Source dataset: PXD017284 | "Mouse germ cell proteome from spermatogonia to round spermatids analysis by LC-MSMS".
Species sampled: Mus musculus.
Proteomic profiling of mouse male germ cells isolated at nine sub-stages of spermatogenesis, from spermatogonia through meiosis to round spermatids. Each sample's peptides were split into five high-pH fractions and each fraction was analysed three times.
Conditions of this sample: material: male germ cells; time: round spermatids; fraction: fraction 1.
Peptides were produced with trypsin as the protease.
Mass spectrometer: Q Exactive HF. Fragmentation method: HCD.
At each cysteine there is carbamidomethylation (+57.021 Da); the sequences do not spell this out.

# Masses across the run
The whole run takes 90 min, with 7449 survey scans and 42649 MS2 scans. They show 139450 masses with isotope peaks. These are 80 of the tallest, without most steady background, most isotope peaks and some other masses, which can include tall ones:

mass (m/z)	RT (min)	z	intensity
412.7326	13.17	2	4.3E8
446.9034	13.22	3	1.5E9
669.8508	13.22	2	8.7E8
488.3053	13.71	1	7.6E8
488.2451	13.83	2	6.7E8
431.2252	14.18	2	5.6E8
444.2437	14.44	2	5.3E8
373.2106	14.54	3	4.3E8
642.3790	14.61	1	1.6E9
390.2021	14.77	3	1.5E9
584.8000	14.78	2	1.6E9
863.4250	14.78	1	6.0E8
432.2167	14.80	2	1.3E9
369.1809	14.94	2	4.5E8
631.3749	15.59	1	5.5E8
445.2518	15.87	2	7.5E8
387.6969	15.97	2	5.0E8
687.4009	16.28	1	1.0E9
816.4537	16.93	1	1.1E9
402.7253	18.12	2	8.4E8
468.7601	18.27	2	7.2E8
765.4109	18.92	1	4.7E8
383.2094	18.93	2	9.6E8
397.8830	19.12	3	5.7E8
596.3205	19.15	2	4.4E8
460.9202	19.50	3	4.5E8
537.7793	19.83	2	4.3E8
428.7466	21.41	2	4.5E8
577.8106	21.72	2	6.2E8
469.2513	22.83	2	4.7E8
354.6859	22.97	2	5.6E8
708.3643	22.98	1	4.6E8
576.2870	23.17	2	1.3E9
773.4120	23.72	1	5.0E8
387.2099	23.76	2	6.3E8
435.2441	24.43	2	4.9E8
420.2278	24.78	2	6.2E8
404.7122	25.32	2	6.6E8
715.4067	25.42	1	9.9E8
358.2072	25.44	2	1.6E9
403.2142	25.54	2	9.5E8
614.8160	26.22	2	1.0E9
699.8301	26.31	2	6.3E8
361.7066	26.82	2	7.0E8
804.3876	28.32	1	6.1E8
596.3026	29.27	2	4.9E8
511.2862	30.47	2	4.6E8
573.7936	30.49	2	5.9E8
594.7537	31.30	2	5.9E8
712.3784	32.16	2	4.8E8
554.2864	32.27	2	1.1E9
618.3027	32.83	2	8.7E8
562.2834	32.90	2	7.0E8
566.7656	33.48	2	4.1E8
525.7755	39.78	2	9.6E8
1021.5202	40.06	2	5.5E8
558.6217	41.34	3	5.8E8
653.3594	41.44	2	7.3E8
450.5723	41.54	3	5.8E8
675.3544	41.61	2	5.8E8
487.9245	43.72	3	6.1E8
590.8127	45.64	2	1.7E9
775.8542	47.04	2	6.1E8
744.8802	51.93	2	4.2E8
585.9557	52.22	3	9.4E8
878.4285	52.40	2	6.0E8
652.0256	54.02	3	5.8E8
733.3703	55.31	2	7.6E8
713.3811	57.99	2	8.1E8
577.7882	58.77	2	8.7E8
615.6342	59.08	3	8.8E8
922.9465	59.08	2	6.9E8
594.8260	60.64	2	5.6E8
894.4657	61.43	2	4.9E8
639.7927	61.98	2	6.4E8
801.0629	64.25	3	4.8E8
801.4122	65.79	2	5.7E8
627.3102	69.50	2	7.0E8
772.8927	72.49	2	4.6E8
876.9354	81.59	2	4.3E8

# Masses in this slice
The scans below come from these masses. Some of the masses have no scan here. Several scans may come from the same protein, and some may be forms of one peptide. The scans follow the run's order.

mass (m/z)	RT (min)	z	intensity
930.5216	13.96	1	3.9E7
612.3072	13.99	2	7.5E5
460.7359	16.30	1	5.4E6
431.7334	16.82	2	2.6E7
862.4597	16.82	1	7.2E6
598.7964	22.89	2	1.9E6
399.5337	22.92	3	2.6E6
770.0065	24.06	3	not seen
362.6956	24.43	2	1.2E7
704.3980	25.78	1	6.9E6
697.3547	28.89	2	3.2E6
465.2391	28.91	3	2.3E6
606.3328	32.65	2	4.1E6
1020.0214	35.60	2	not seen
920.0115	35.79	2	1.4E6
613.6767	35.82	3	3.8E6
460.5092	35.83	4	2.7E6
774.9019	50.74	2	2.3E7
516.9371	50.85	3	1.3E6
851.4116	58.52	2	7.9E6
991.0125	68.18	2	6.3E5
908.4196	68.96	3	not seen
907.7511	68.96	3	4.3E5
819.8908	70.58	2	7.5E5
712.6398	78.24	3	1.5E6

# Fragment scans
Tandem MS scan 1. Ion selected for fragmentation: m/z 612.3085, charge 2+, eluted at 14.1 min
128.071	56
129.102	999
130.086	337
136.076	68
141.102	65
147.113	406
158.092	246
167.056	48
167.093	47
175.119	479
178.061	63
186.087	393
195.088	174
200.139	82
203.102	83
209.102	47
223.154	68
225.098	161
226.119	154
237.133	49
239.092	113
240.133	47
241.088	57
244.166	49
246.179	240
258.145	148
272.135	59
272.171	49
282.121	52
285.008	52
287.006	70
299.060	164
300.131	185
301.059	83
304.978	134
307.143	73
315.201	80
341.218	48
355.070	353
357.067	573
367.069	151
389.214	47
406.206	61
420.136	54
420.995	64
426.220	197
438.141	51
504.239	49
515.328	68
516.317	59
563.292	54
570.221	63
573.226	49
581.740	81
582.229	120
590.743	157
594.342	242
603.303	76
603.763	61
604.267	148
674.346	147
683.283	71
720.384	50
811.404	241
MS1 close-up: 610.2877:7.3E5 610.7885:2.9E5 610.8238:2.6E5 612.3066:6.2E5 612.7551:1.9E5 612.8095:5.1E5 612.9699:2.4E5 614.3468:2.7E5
Interpretation: NANIHAVDNQK (99%)
Matched peaks:
y1-H2O: 129.102
y1-NH3: 130.086
y1: 147.113
a2: 158.092
b2: 186.087
y2-NH3: 258.145
a3: 272.135
b3-H2O: 282.121
b3: 300.131
y3: 389.214
y7^2+: 406.206
y4: 504.239
y5: 603.303
y6: 674.346
b7: 720.384
y7: 811.404

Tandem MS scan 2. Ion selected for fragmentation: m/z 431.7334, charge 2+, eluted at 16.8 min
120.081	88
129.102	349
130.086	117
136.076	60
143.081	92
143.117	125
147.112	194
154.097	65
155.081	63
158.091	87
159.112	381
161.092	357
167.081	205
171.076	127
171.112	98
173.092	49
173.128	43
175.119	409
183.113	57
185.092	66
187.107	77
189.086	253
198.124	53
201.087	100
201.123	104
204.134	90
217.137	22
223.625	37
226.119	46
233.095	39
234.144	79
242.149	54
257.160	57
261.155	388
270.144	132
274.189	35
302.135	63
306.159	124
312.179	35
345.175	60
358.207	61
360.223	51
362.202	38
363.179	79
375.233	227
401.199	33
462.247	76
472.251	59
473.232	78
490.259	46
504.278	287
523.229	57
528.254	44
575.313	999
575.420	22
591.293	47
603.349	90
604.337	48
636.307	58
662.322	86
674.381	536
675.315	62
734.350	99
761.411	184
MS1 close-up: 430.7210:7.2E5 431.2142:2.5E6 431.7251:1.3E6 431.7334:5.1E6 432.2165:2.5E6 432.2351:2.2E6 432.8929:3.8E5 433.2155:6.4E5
Interpretation: TSVAETVR (99%)
Matched peaks:
internal VA-CO: 143.117
y1-NH3: 158.091
internal SV-CO: 159.112
a2: 161.092
b2-H2O: 171.076
internal VA: 171.112
internal AE-CO: 173.092
internal TV-CO: 173.128
y1: 175.119
internal TV-H2O: 183.113
internal SV: 187.107
b2: 189.086
internal AE: 201.087
internal TV: 201.123
y2-NH3: 257.160
b3-H2O: 270.144
y2: 274.189
internal AET: 302.135
y3-NH3: 358.207
y3: 375.233
internal VAET: 401.199
y4: 504.278
y5: 575.313
y6: 674.381
y7: 761.411

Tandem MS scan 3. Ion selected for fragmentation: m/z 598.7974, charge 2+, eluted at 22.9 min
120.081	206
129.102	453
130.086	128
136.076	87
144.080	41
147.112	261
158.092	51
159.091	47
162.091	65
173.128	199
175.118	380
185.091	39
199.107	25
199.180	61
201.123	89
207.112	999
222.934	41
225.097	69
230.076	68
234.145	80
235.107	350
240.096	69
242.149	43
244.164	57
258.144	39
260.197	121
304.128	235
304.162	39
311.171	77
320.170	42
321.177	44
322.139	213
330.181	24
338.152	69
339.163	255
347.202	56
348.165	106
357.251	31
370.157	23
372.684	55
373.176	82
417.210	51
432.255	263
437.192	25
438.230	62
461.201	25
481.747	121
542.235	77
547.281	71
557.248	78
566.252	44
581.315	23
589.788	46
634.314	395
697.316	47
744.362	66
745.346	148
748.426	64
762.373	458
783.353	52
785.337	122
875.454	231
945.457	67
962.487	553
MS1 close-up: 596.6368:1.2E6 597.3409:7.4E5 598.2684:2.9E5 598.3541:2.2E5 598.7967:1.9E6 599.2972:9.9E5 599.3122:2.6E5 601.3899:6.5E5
Interpretation: SFSLQSDKER (99%)
Matched peaks:
imm. F: 120.081
y1-NH3: 158.092
internal SL-CO: 173.128
y1: 175.118
internal SL: 201.123
a2: 207.112
b2: 235.107
internal LQ: 242.149
internal KE: 258.144
b3-H2O: 304.128
y2: 304.162
b3: 322.139
y6-H2O^2+: 372.684
y6-NH3^2+: 373.176
b4-H2O: 417.210
y3: 432.255
y7^2+: 438.230
y8^2+: 481.747
y4: 547.281
parent-H2O^2+: 589.788
y5: 634.314
y6-H2O: 744.362
y6-NH3: 745.346
y6: 762.373
y7: 875.454
y8-NH3: 945.457
y8: 962.487

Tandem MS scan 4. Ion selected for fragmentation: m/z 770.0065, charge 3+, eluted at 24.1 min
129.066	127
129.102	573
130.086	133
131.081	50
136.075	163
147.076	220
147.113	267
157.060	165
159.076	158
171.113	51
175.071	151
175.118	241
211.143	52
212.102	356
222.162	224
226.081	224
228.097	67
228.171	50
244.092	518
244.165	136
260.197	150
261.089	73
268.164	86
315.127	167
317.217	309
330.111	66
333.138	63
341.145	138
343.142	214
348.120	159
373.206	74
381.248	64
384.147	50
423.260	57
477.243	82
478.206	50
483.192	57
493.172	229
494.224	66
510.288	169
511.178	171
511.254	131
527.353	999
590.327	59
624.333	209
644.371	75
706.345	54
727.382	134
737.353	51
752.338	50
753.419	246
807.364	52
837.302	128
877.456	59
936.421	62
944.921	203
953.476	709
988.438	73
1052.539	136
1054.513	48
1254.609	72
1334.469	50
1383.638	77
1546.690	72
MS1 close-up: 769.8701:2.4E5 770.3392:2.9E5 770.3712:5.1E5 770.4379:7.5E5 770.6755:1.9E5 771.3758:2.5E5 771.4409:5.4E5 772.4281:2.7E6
Interpretation: SSSASPNMYESDVPEHNSNKK (99%)
Matched peaks:
y1-H2O: 129.102
y1-NH3: 130.086
imm. Y: 136.075
a2: 147.076
y1: 147.113
b2-H2O: 157.060
b2: 175.071
b3-H2O: 244.092
b4-H2O: 315.127
b4: 333.138
internal PNM: 343.142
y8^2+: 477.243
internal PEHN: 478.206
y5: 590.327
y6: 727.382
y16-NH3^2+: 936.421
y16^2+: 944.921
y8: 953.476
y17^2+: 988.438
y9: 1052.539
y11: 1254.609
y12: 1383.638
y13: 1546.690

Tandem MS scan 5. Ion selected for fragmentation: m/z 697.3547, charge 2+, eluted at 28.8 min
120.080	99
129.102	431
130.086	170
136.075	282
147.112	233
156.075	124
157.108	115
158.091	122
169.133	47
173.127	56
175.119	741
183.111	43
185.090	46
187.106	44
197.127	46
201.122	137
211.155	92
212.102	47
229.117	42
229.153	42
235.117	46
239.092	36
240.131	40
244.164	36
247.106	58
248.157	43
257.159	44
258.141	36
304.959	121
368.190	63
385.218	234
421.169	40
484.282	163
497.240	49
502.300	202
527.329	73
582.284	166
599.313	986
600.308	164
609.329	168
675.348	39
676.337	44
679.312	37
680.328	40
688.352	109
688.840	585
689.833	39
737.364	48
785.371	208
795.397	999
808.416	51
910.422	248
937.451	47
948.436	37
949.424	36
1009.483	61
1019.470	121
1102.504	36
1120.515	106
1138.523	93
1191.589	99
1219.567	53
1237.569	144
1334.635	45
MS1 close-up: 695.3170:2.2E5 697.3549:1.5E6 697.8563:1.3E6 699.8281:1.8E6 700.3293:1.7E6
Interpretation: RVEVN[+0.9840]GEYATVR (99%)
Matched peaks:
imm. Y: 136.075
y1-H2O: 157.108
y1-NH3: 158.091
internal TV-CO: 173.127
y1: 175.119
internal TV-H2O: 183.111
internal TV: 201.122
internal VE: 229.117
y2-NH3: 257.159
b3-NH3: 368.190
b3: 385.218
internal GEYA: 421.169
b4: 484.282
b5-NH3: 582.284
b5: 599.313
y5: 609.329
parent-H2O^2+: 688.352
parent-NH3^2+: 688.840
b7: 785.371
y7: 795.397
y8: 910.422
b8: 948.436
y9: 1009.483
b9: 1019.470
b10-H2O: 1102.504
b10: 1120.515
y10: 1138.523
a11: 1191.589
b11: 1219.567

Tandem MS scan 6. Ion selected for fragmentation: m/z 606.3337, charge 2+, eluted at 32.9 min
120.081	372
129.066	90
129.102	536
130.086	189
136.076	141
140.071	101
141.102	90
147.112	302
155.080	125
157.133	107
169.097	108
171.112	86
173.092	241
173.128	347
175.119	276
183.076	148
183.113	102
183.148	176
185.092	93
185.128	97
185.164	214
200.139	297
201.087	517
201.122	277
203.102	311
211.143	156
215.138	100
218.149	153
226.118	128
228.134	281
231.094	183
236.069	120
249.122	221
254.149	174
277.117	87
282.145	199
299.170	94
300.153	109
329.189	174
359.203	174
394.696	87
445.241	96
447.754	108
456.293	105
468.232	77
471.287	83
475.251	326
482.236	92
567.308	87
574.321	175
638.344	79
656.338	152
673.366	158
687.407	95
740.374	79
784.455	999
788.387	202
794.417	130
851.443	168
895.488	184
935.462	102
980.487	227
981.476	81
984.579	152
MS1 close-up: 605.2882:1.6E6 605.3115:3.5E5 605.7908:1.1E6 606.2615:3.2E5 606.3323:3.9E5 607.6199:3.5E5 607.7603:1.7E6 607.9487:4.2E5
Interpretation: EAVQPLVGAEAK (99%)
Matched peaks:
y1-H2O: 129.102
y1-NH3: 130.086
y1: 147.112
a2: 173.092
b2-H2O: 183.076
y2-H2O: 200.139
b2: 201.087
y2-NH3: 201.122
y2: 218.149
internal VGA: 228.134
b3-H2O: 282.145
internal AVQ: 299.170
b3: 300.153
y9-H2O^2+: 447.754
y5: 475.251
y6: 574.321
b6: 638.344
y7: 687.407
y8: 784.455
y9-NH3: 895.488

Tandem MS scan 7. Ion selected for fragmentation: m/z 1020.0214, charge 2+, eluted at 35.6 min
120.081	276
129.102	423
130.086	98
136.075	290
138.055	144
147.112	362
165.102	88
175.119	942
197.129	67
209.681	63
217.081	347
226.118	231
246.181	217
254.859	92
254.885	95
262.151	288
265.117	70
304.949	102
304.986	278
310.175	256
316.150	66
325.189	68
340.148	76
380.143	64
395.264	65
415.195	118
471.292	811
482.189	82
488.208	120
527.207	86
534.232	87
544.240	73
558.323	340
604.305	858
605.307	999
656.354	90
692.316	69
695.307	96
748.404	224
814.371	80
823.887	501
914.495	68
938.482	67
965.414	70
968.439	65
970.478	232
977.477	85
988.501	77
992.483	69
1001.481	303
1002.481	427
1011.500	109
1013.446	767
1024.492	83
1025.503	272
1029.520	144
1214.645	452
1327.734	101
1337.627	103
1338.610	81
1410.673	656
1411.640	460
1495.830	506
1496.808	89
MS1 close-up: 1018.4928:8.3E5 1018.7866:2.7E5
Interpretation: SEVNNPAIGKDENISPQVK (99%)
Matched peaks:
y1-H2O: 129.102
y1-NH3: 130.086
y1: 147.112
b2: 217.081
y2: 246.181
b3: 316.150
internal PQV: 325.189
y4: 471.292
b5-NH3: 527.207
b5: 544.240
y5: 558.323
b7-NH3: 695.307
y14^2+: 748.404
y8: 914.495
parent-NH3^2+: 1011.500
y9: 1029.520
y11: 1214.645
y12: 1327.734

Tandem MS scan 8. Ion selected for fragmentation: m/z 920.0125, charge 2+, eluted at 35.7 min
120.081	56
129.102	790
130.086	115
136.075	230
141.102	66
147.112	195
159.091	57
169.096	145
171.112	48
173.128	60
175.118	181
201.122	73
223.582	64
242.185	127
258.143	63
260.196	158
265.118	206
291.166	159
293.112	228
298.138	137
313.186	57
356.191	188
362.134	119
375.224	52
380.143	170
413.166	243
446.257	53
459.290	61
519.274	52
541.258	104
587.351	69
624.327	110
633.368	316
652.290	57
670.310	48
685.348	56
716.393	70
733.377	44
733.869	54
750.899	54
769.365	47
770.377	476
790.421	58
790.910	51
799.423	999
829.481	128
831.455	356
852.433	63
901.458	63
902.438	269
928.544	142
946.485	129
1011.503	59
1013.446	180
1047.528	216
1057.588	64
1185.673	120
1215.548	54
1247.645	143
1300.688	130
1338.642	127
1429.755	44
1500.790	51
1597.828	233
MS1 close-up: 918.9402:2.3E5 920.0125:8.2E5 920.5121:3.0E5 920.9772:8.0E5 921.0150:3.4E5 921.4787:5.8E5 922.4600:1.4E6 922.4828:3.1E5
Interpretation: LKPAEDKEVLEQAQIK (99%)
Matched peaks:
y1-H2O: 129.102
y1-NH3: 130.086
y1: 147.112
b2: 242.185
y2: 260.196
internal PAE: 298.138
internal AQI: 313.186
internal PAED: 413.166
y4: 459.290
internal PAEDK: 541.258
y5: 587.351
y6: 716.393
y13^2+: 750.899
b14^2+: 790.421
y14-NH3^2+: 790.910
y14^2+: 799.423
y7: 829.481
y8: 928.544
y9: 1057.588
y10: 1185.673
y12: 1429.755
y13: 1500.790
y14: 1597.828

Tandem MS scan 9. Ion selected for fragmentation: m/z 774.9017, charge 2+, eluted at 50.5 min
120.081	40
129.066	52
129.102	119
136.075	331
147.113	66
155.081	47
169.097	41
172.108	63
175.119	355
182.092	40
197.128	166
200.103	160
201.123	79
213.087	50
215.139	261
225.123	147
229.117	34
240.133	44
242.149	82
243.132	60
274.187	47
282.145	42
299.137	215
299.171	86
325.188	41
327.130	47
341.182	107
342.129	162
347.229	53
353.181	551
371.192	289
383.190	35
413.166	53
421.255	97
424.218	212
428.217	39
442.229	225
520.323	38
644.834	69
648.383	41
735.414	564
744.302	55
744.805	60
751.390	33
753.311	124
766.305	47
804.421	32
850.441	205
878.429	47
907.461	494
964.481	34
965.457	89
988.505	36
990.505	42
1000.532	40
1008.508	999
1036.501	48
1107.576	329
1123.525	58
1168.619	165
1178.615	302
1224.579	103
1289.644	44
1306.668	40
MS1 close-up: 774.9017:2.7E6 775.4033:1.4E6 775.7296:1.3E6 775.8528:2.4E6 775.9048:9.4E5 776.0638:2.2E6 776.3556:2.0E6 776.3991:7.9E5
Interpretation: EIQAVTGN[+0.9840]SQVFVR (99%)
Matched peaks:
imm. F: 120.081
internal QA-CO: 172.108
y1: 175.119
internal QA: 200.103
internal VT: 201.123
a2: 215.139
b2-H2O: 225.123
internal IQ: 242.149
b2: 243.132
y2: 274.187
internal QAV: 299.171
b3-H2O: 353.181
b3: 371.192
y3: 421.255
b4-H2O: 424.218
b4: 442.229
y4: 520.323
y12-H2O^2+: 644.834
y5: 648.383
y6: 735.414
y7: 850.441
y8: 907.461
y9-H2O: 990.505
y9: 1008.508
y10: 1107.576
y11: 1178.615
y12-NH3: 1289.644
y12: 1306.668

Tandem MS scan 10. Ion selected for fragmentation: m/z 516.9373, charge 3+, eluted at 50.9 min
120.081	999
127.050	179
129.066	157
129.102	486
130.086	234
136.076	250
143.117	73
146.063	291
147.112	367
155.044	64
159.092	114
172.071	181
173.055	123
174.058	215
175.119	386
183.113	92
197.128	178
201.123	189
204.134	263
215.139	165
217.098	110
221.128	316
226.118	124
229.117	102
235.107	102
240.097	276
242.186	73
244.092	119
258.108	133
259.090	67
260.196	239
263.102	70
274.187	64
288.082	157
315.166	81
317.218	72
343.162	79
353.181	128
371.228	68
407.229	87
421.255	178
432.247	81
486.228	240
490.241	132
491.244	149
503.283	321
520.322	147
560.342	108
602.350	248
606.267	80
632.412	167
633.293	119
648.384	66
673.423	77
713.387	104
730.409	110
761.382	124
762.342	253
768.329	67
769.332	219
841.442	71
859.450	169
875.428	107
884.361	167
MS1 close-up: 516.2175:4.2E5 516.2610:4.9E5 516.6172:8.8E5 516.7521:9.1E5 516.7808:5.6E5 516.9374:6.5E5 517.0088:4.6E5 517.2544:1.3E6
Same neutral mass as scan 9, at another charge and at about the same time. The peaks in common include scan 9's y1, y2, y3, y4 and y5.
Interpretation: EIQAVTGN[+0.9840]SQVFVR (75%)
Matched peaks:
imm. F: 120.081
y1: 175.119
a2: 215.139
y2: 274.187
b3-H2O: 353.181
y3: 421.255
y4: 520.322
y5: 648.384

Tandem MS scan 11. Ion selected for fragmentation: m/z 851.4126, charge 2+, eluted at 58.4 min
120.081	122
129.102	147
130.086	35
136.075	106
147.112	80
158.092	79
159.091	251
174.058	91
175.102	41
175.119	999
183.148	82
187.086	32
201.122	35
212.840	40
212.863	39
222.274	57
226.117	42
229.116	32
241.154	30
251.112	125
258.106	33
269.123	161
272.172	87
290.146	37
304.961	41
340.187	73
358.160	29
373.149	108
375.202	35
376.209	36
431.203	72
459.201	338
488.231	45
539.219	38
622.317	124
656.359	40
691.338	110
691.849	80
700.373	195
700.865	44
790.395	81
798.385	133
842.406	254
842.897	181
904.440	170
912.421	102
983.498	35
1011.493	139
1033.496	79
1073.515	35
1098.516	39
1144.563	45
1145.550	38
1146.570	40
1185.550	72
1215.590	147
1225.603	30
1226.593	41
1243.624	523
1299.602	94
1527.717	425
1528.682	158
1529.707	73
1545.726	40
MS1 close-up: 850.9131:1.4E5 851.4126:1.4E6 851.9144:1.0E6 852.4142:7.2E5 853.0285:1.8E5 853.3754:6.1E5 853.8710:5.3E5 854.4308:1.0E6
Interpretation: [+42.0106]-MERPLENVSSNLDR (99%)
Matched peaks:
y1-NH3: 158.092
b1: 174.058
y1: 175.119
internal LD-CO: 201.122
internal LD: 229.116
y2: 290.146
internal PLE: 340.187
a3: 431.203
b3: 459.201
b4-NH3: 539.219
y11^2+: 622.317
y6: 691.338
y12-NH3^2+: 691.849
y12^2+: 700.373
y7: 790.395
b6: 798.385
parent-H2O^2+: 842.406
parent-NH3^2+: 842.897
y8: 904.440
b7: 912.421
a8: 983.498
b8: 1011.493
y9: 1033.496
b9: 1098.516
y10: 1146.570
b10: 1185.550
y11-H2O: 1225.603
y11-NH3: 1226.593
y11: 1243.624
b11: 1299.602
b13: 1527.717

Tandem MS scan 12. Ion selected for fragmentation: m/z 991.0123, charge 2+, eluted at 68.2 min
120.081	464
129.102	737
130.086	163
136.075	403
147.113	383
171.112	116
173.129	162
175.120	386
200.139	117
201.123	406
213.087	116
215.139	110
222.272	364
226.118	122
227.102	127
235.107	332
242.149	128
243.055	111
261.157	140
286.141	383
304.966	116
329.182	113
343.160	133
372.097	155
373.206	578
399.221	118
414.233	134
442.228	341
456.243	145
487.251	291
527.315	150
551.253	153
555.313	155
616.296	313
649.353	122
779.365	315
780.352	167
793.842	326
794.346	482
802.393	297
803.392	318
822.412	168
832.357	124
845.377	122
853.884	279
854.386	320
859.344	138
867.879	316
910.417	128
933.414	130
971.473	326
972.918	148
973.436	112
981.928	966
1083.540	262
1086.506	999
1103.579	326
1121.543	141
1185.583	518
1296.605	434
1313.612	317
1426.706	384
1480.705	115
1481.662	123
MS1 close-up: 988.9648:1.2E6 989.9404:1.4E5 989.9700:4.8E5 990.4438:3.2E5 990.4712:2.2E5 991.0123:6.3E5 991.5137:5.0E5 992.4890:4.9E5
Interpretation: IGVDGLLQVN[+0.9840]GQAVENPEK (98%)
Matched peaks:
y1-H2O: 129.102
y1-NH3: 130.086
y1: 147.113
b2: 171.112
internal DGL: 286.141
internal QVN[+0.9840]: 343.160
y3: 373.206
internal DGLL: 399.221
a5: 414.233
b5: 442.228
internal LQVN[+0.9840]: 456.243
y4: 487.251
a6: 527.315
b6: 555.313
y5: 616.296
y9: 971.473
y10: 1086.506
y11: 1185.583
y12-NH3: 1296.605
y12: 1313.612
y13: 1426.706

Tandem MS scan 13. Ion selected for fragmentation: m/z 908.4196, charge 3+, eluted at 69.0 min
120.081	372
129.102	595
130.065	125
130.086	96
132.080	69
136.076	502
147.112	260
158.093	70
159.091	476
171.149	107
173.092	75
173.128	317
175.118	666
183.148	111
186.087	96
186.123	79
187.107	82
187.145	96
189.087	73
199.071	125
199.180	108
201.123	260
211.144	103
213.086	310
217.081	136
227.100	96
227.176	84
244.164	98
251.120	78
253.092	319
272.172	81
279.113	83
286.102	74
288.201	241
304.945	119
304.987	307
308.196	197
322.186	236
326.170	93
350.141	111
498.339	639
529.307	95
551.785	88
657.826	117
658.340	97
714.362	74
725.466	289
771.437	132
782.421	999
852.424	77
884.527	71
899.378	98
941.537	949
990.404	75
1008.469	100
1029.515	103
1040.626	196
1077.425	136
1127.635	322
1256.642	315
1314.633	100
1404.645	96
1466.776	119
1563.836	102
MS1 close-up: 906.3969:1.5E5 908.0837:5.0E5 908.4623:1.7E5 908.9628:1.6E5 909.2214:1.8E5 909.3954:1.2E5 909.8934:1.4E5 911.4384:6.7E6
Interpretation: ATGKEDGDESSWDSESVSENLPLIR via the M+2 peak (90%)
Matched peaks:
y1-NH3: 158.093
imm. W: 159.091
b2: 173.092
y1: 175.118
y2: 288.201
y4: 498.339
y6: 725.466
y8: 941.537
b10: 990.404
y9: 1040.626
b11: 1077.425
y10: 1127.635

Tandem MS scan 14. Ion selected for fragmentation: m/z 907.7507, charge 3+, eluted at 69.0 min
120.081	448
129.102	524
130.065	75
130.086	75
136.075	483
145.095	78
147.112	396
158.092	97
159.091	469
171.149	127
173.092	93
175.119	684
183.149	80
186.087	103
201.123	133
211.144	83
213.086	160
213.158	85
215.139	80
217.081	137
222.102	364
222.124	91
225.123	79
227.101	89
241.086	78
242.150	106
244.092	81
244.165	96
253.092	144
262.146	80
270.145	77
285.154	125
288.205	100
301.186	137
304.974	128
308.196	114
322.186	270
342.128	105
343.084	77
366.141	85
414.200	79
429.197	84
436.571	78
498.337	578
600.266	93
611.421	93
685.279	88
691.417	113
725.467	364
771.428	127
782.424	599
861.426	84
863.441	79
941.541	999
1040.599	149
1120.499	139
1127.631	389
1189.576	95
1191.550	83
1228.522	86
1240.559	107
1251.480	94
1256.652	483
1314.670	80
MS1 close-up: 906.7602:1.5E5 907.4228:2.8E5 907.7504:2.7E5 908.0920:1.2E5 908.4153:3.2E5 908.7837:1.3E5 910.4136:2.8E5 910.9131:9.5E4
Interpretation: ATGKEDGDESSWDSESVSENLPLIR (90%)
Matched peaks:
a2: 145.095
y1-NH3: 158.092
imm. W: 159.091
b2: 173.092
y1: 175.119
y2: 288.205
y4: 498.337
y5: 611.421
y6: 725.467
y8: 941.541
y9: 1040.599
y10: 1127.631

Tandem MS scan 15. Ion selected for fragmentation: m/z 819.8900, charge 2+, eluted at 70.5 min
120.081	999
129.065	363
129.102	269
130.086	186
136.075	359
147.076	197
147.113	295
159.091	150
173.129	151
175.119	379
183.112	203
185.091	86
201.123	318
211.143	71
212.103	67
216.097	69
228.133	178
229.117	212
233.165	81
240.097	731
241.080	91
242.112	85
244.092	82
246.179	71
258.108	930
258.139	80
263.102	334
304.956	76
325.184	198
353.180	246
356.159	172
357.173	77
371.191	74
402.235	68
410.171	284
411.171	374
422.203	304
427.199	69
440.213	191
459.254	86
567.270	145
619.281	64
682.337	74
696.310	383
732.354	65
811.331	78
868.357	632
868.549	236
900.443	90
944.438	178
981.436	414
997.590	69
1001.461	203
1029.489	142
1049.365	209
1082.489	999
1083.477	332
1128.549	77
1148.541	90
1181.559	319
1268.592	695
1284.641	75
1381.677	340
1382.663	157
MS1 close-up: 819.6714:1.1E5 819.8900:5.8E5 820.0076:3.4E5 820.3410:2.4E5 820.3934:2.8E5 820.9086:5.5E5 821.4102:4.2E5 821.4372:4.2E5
Interpretation: EQISVTLGDEMFNR (99%)
Matched peaks:
imm. F: 120.081
internal IS-CO: 173.129
y1: 175.119
internal IS-H2O: 183.112
internal IS: 201.123
b2-H2O: 240.097
b2-NH3: 241.080
b2: 258.108
b3-H2O: 353.180
b3: 371.191
b4-H2O: 440.213
y4: 567.270
y12-H2O^2+: 682.337
y5: 696.310
y6: 811.331
y7: 868.357
y8: 981.436
y9: 1082.489
y10: 1181.559
y11: 1268.592
y12: 1381.677

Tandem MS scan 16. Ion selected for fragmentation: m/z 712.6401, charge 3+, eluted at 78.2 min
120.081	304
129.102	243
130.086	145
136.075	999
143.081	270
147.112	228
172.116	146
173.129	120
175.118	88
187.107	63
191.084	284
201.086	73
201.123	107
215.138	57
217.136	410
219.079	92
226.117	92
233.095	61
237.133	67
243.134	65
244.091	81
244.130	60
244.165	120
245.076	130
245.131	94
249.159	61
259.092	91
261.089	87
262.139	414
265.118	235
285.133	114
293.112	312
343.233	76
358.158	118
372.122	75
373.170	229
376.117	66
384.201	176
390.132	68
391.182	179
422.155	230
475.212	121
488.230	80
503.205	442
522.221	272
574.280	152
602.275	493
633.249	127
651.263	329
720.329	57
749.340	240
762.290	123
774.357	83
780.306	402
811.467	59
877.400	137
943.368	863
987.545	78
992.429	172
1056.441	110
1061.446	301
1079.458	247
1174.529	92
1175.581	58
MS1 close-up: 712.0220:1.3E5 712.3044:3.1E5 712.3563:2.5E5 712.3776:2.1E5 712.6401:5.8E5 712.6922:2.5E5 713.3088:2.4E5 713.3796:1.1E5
Interpretation: SMFHVFQDSIYEEMEDK via the M+1 peak (99%)
Matched peaks:
imm. F: 120.081
y1-H2O: 129.102
y1-NH3: 130.086
imm. Y: 136.075
y1: 147.112
internal SI-CO: 173.129
a2: 191.084
internal SI: 201.123
b2: 219.079
internal EM-CO: 233.095
internal HV: 237.133
internal QD: 244.091
y2-H2O: 244.130
internal ED: 245.076
internal EE: 259.092
internal EM: 261.089
y2: 262.139
internal YE-CO: 265.118
internal FH: 285.133
internal YE: 293.112
internal EEM-H2O: 372.122
y3-H2O: 373.170
internal MED: 376.117
internal FHV: 384.201
internal EEM: 390.132
y3: 391.182
internal YEE: 422.155
a4: 475.212
b4: 503.205
y4: 522.221
a5: 574.280
b5: 602.275
y5-H2O: 633.249
y5: 651.263
b6: 749.340
y6-H2O: 762.290
y6: 780.306
b7: 877.400
y7: 943.368
b8: 992.429
b9-H2O: 1061.446
b9: 1079.458
b10-H2O: 1174.529

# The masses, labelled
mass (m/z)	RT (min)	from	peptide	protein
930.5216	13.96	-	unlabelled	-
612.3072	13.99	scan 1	NANIHAVDNQK	Predicted gene, 32916 (A0ABA7IXC5)
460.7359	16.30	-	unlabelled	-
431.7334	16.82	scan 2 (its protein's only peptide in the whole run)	TSVAETVR	Sirt1 (rests on one peptide)
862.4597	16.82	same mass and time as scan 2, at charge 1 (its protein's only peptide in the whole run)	TSVAETVR	Sirt1 (rests on one peptide)
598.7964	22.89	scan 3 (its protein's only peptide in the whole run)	SFSLQSDKER	Nbeal1 (rests on one peptide)
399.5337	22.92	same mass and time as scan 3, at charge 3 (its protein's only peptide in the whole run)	SFSLQSDKER	Nbeal1 (rests on one peptide)
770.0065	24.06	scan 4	SSSASPNMYESDVPEHNSNKK	Flacc1
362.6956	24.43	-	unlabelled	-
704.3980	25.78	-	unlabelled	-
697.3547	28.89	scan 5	RVEVN[+0.9840]GEYATVR	Tbce
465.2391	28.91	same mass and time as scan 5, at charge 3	RVEVN[+0.9840]GEYATVR	Tbce
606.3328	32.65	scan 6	EAVQPLVGAEAK	Slc38a10
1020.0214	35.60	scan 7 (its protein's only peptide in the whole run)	SEVNNPAIGKDENISPQVK	Predicted gene 28919 (A0A087WP35) (rests on one peptide)
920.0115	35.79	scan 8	LKPAEDKEVLEQAQIK	Slc38a10
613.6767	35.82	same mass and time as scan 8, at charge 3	LKPAEDKEVLEQAQIK	Slc38a10
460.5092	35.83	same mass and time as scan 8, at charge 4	LKPAEDKEVLEQAQIK	Slc38a10
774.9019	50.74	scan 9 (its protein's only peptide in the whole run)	EIQAVTGN[+0.9840]SQVFVR	Rdh11 (rests on one peptide)
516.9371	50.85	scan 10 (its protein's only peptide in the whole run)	EIQAVTGN[+0.9840]SQVFVR (uncertain)	Rdh11, if the peptide is right (rests on one peptide)
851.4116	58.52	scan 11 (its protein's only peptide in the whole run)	[+42.0106]-MERPLENVSSNLDR	Nol8 (rests on one peptide)
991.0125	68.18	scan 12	IGVDGLLQVN[+0.9840]GQAVENPEK	Predicted gene, 32916 (A0ABA7IXC5)
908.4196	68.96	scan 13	ATGKEDGDESSWDSESVSENLPLIR via the M+2 peak	Predicted gene, 32916 (A0ABA7IXC5)
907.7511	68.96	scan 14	ATGKEDGDESSWDSESVSENLPLIR	Predicted gene, 32916 (A0ABA7IXC5)
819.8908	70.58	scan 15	EQISVTLGDEMFNR	Flacc1
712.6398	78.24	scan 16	SMFHVFQDSIYEEMEDK via the M+1 peak	Flacc1

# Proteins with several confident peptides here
- Scans 1, 12, 13 and 14: 3 peptides of Predicted gene, 32916 (Gm32916, A0ABA7IXC5). These scans cover residues 203-213 and 362-405 of its 1087 residues.
- Scans 4, 15 and 16: 3 peptides of Flagellum associated containing coiled-coil domains 1 (Flacc1, A0A087WNN1). These scans cover residues 95-108, 220-236 and 400-420 of its 423 residues.
- Scans 6 and 8: 2 peptides of Solute carrier family 38 member 10 (Slc38a10, Q5I012). These scans cover residues 445-460 and 907-918 of its 1090 residues.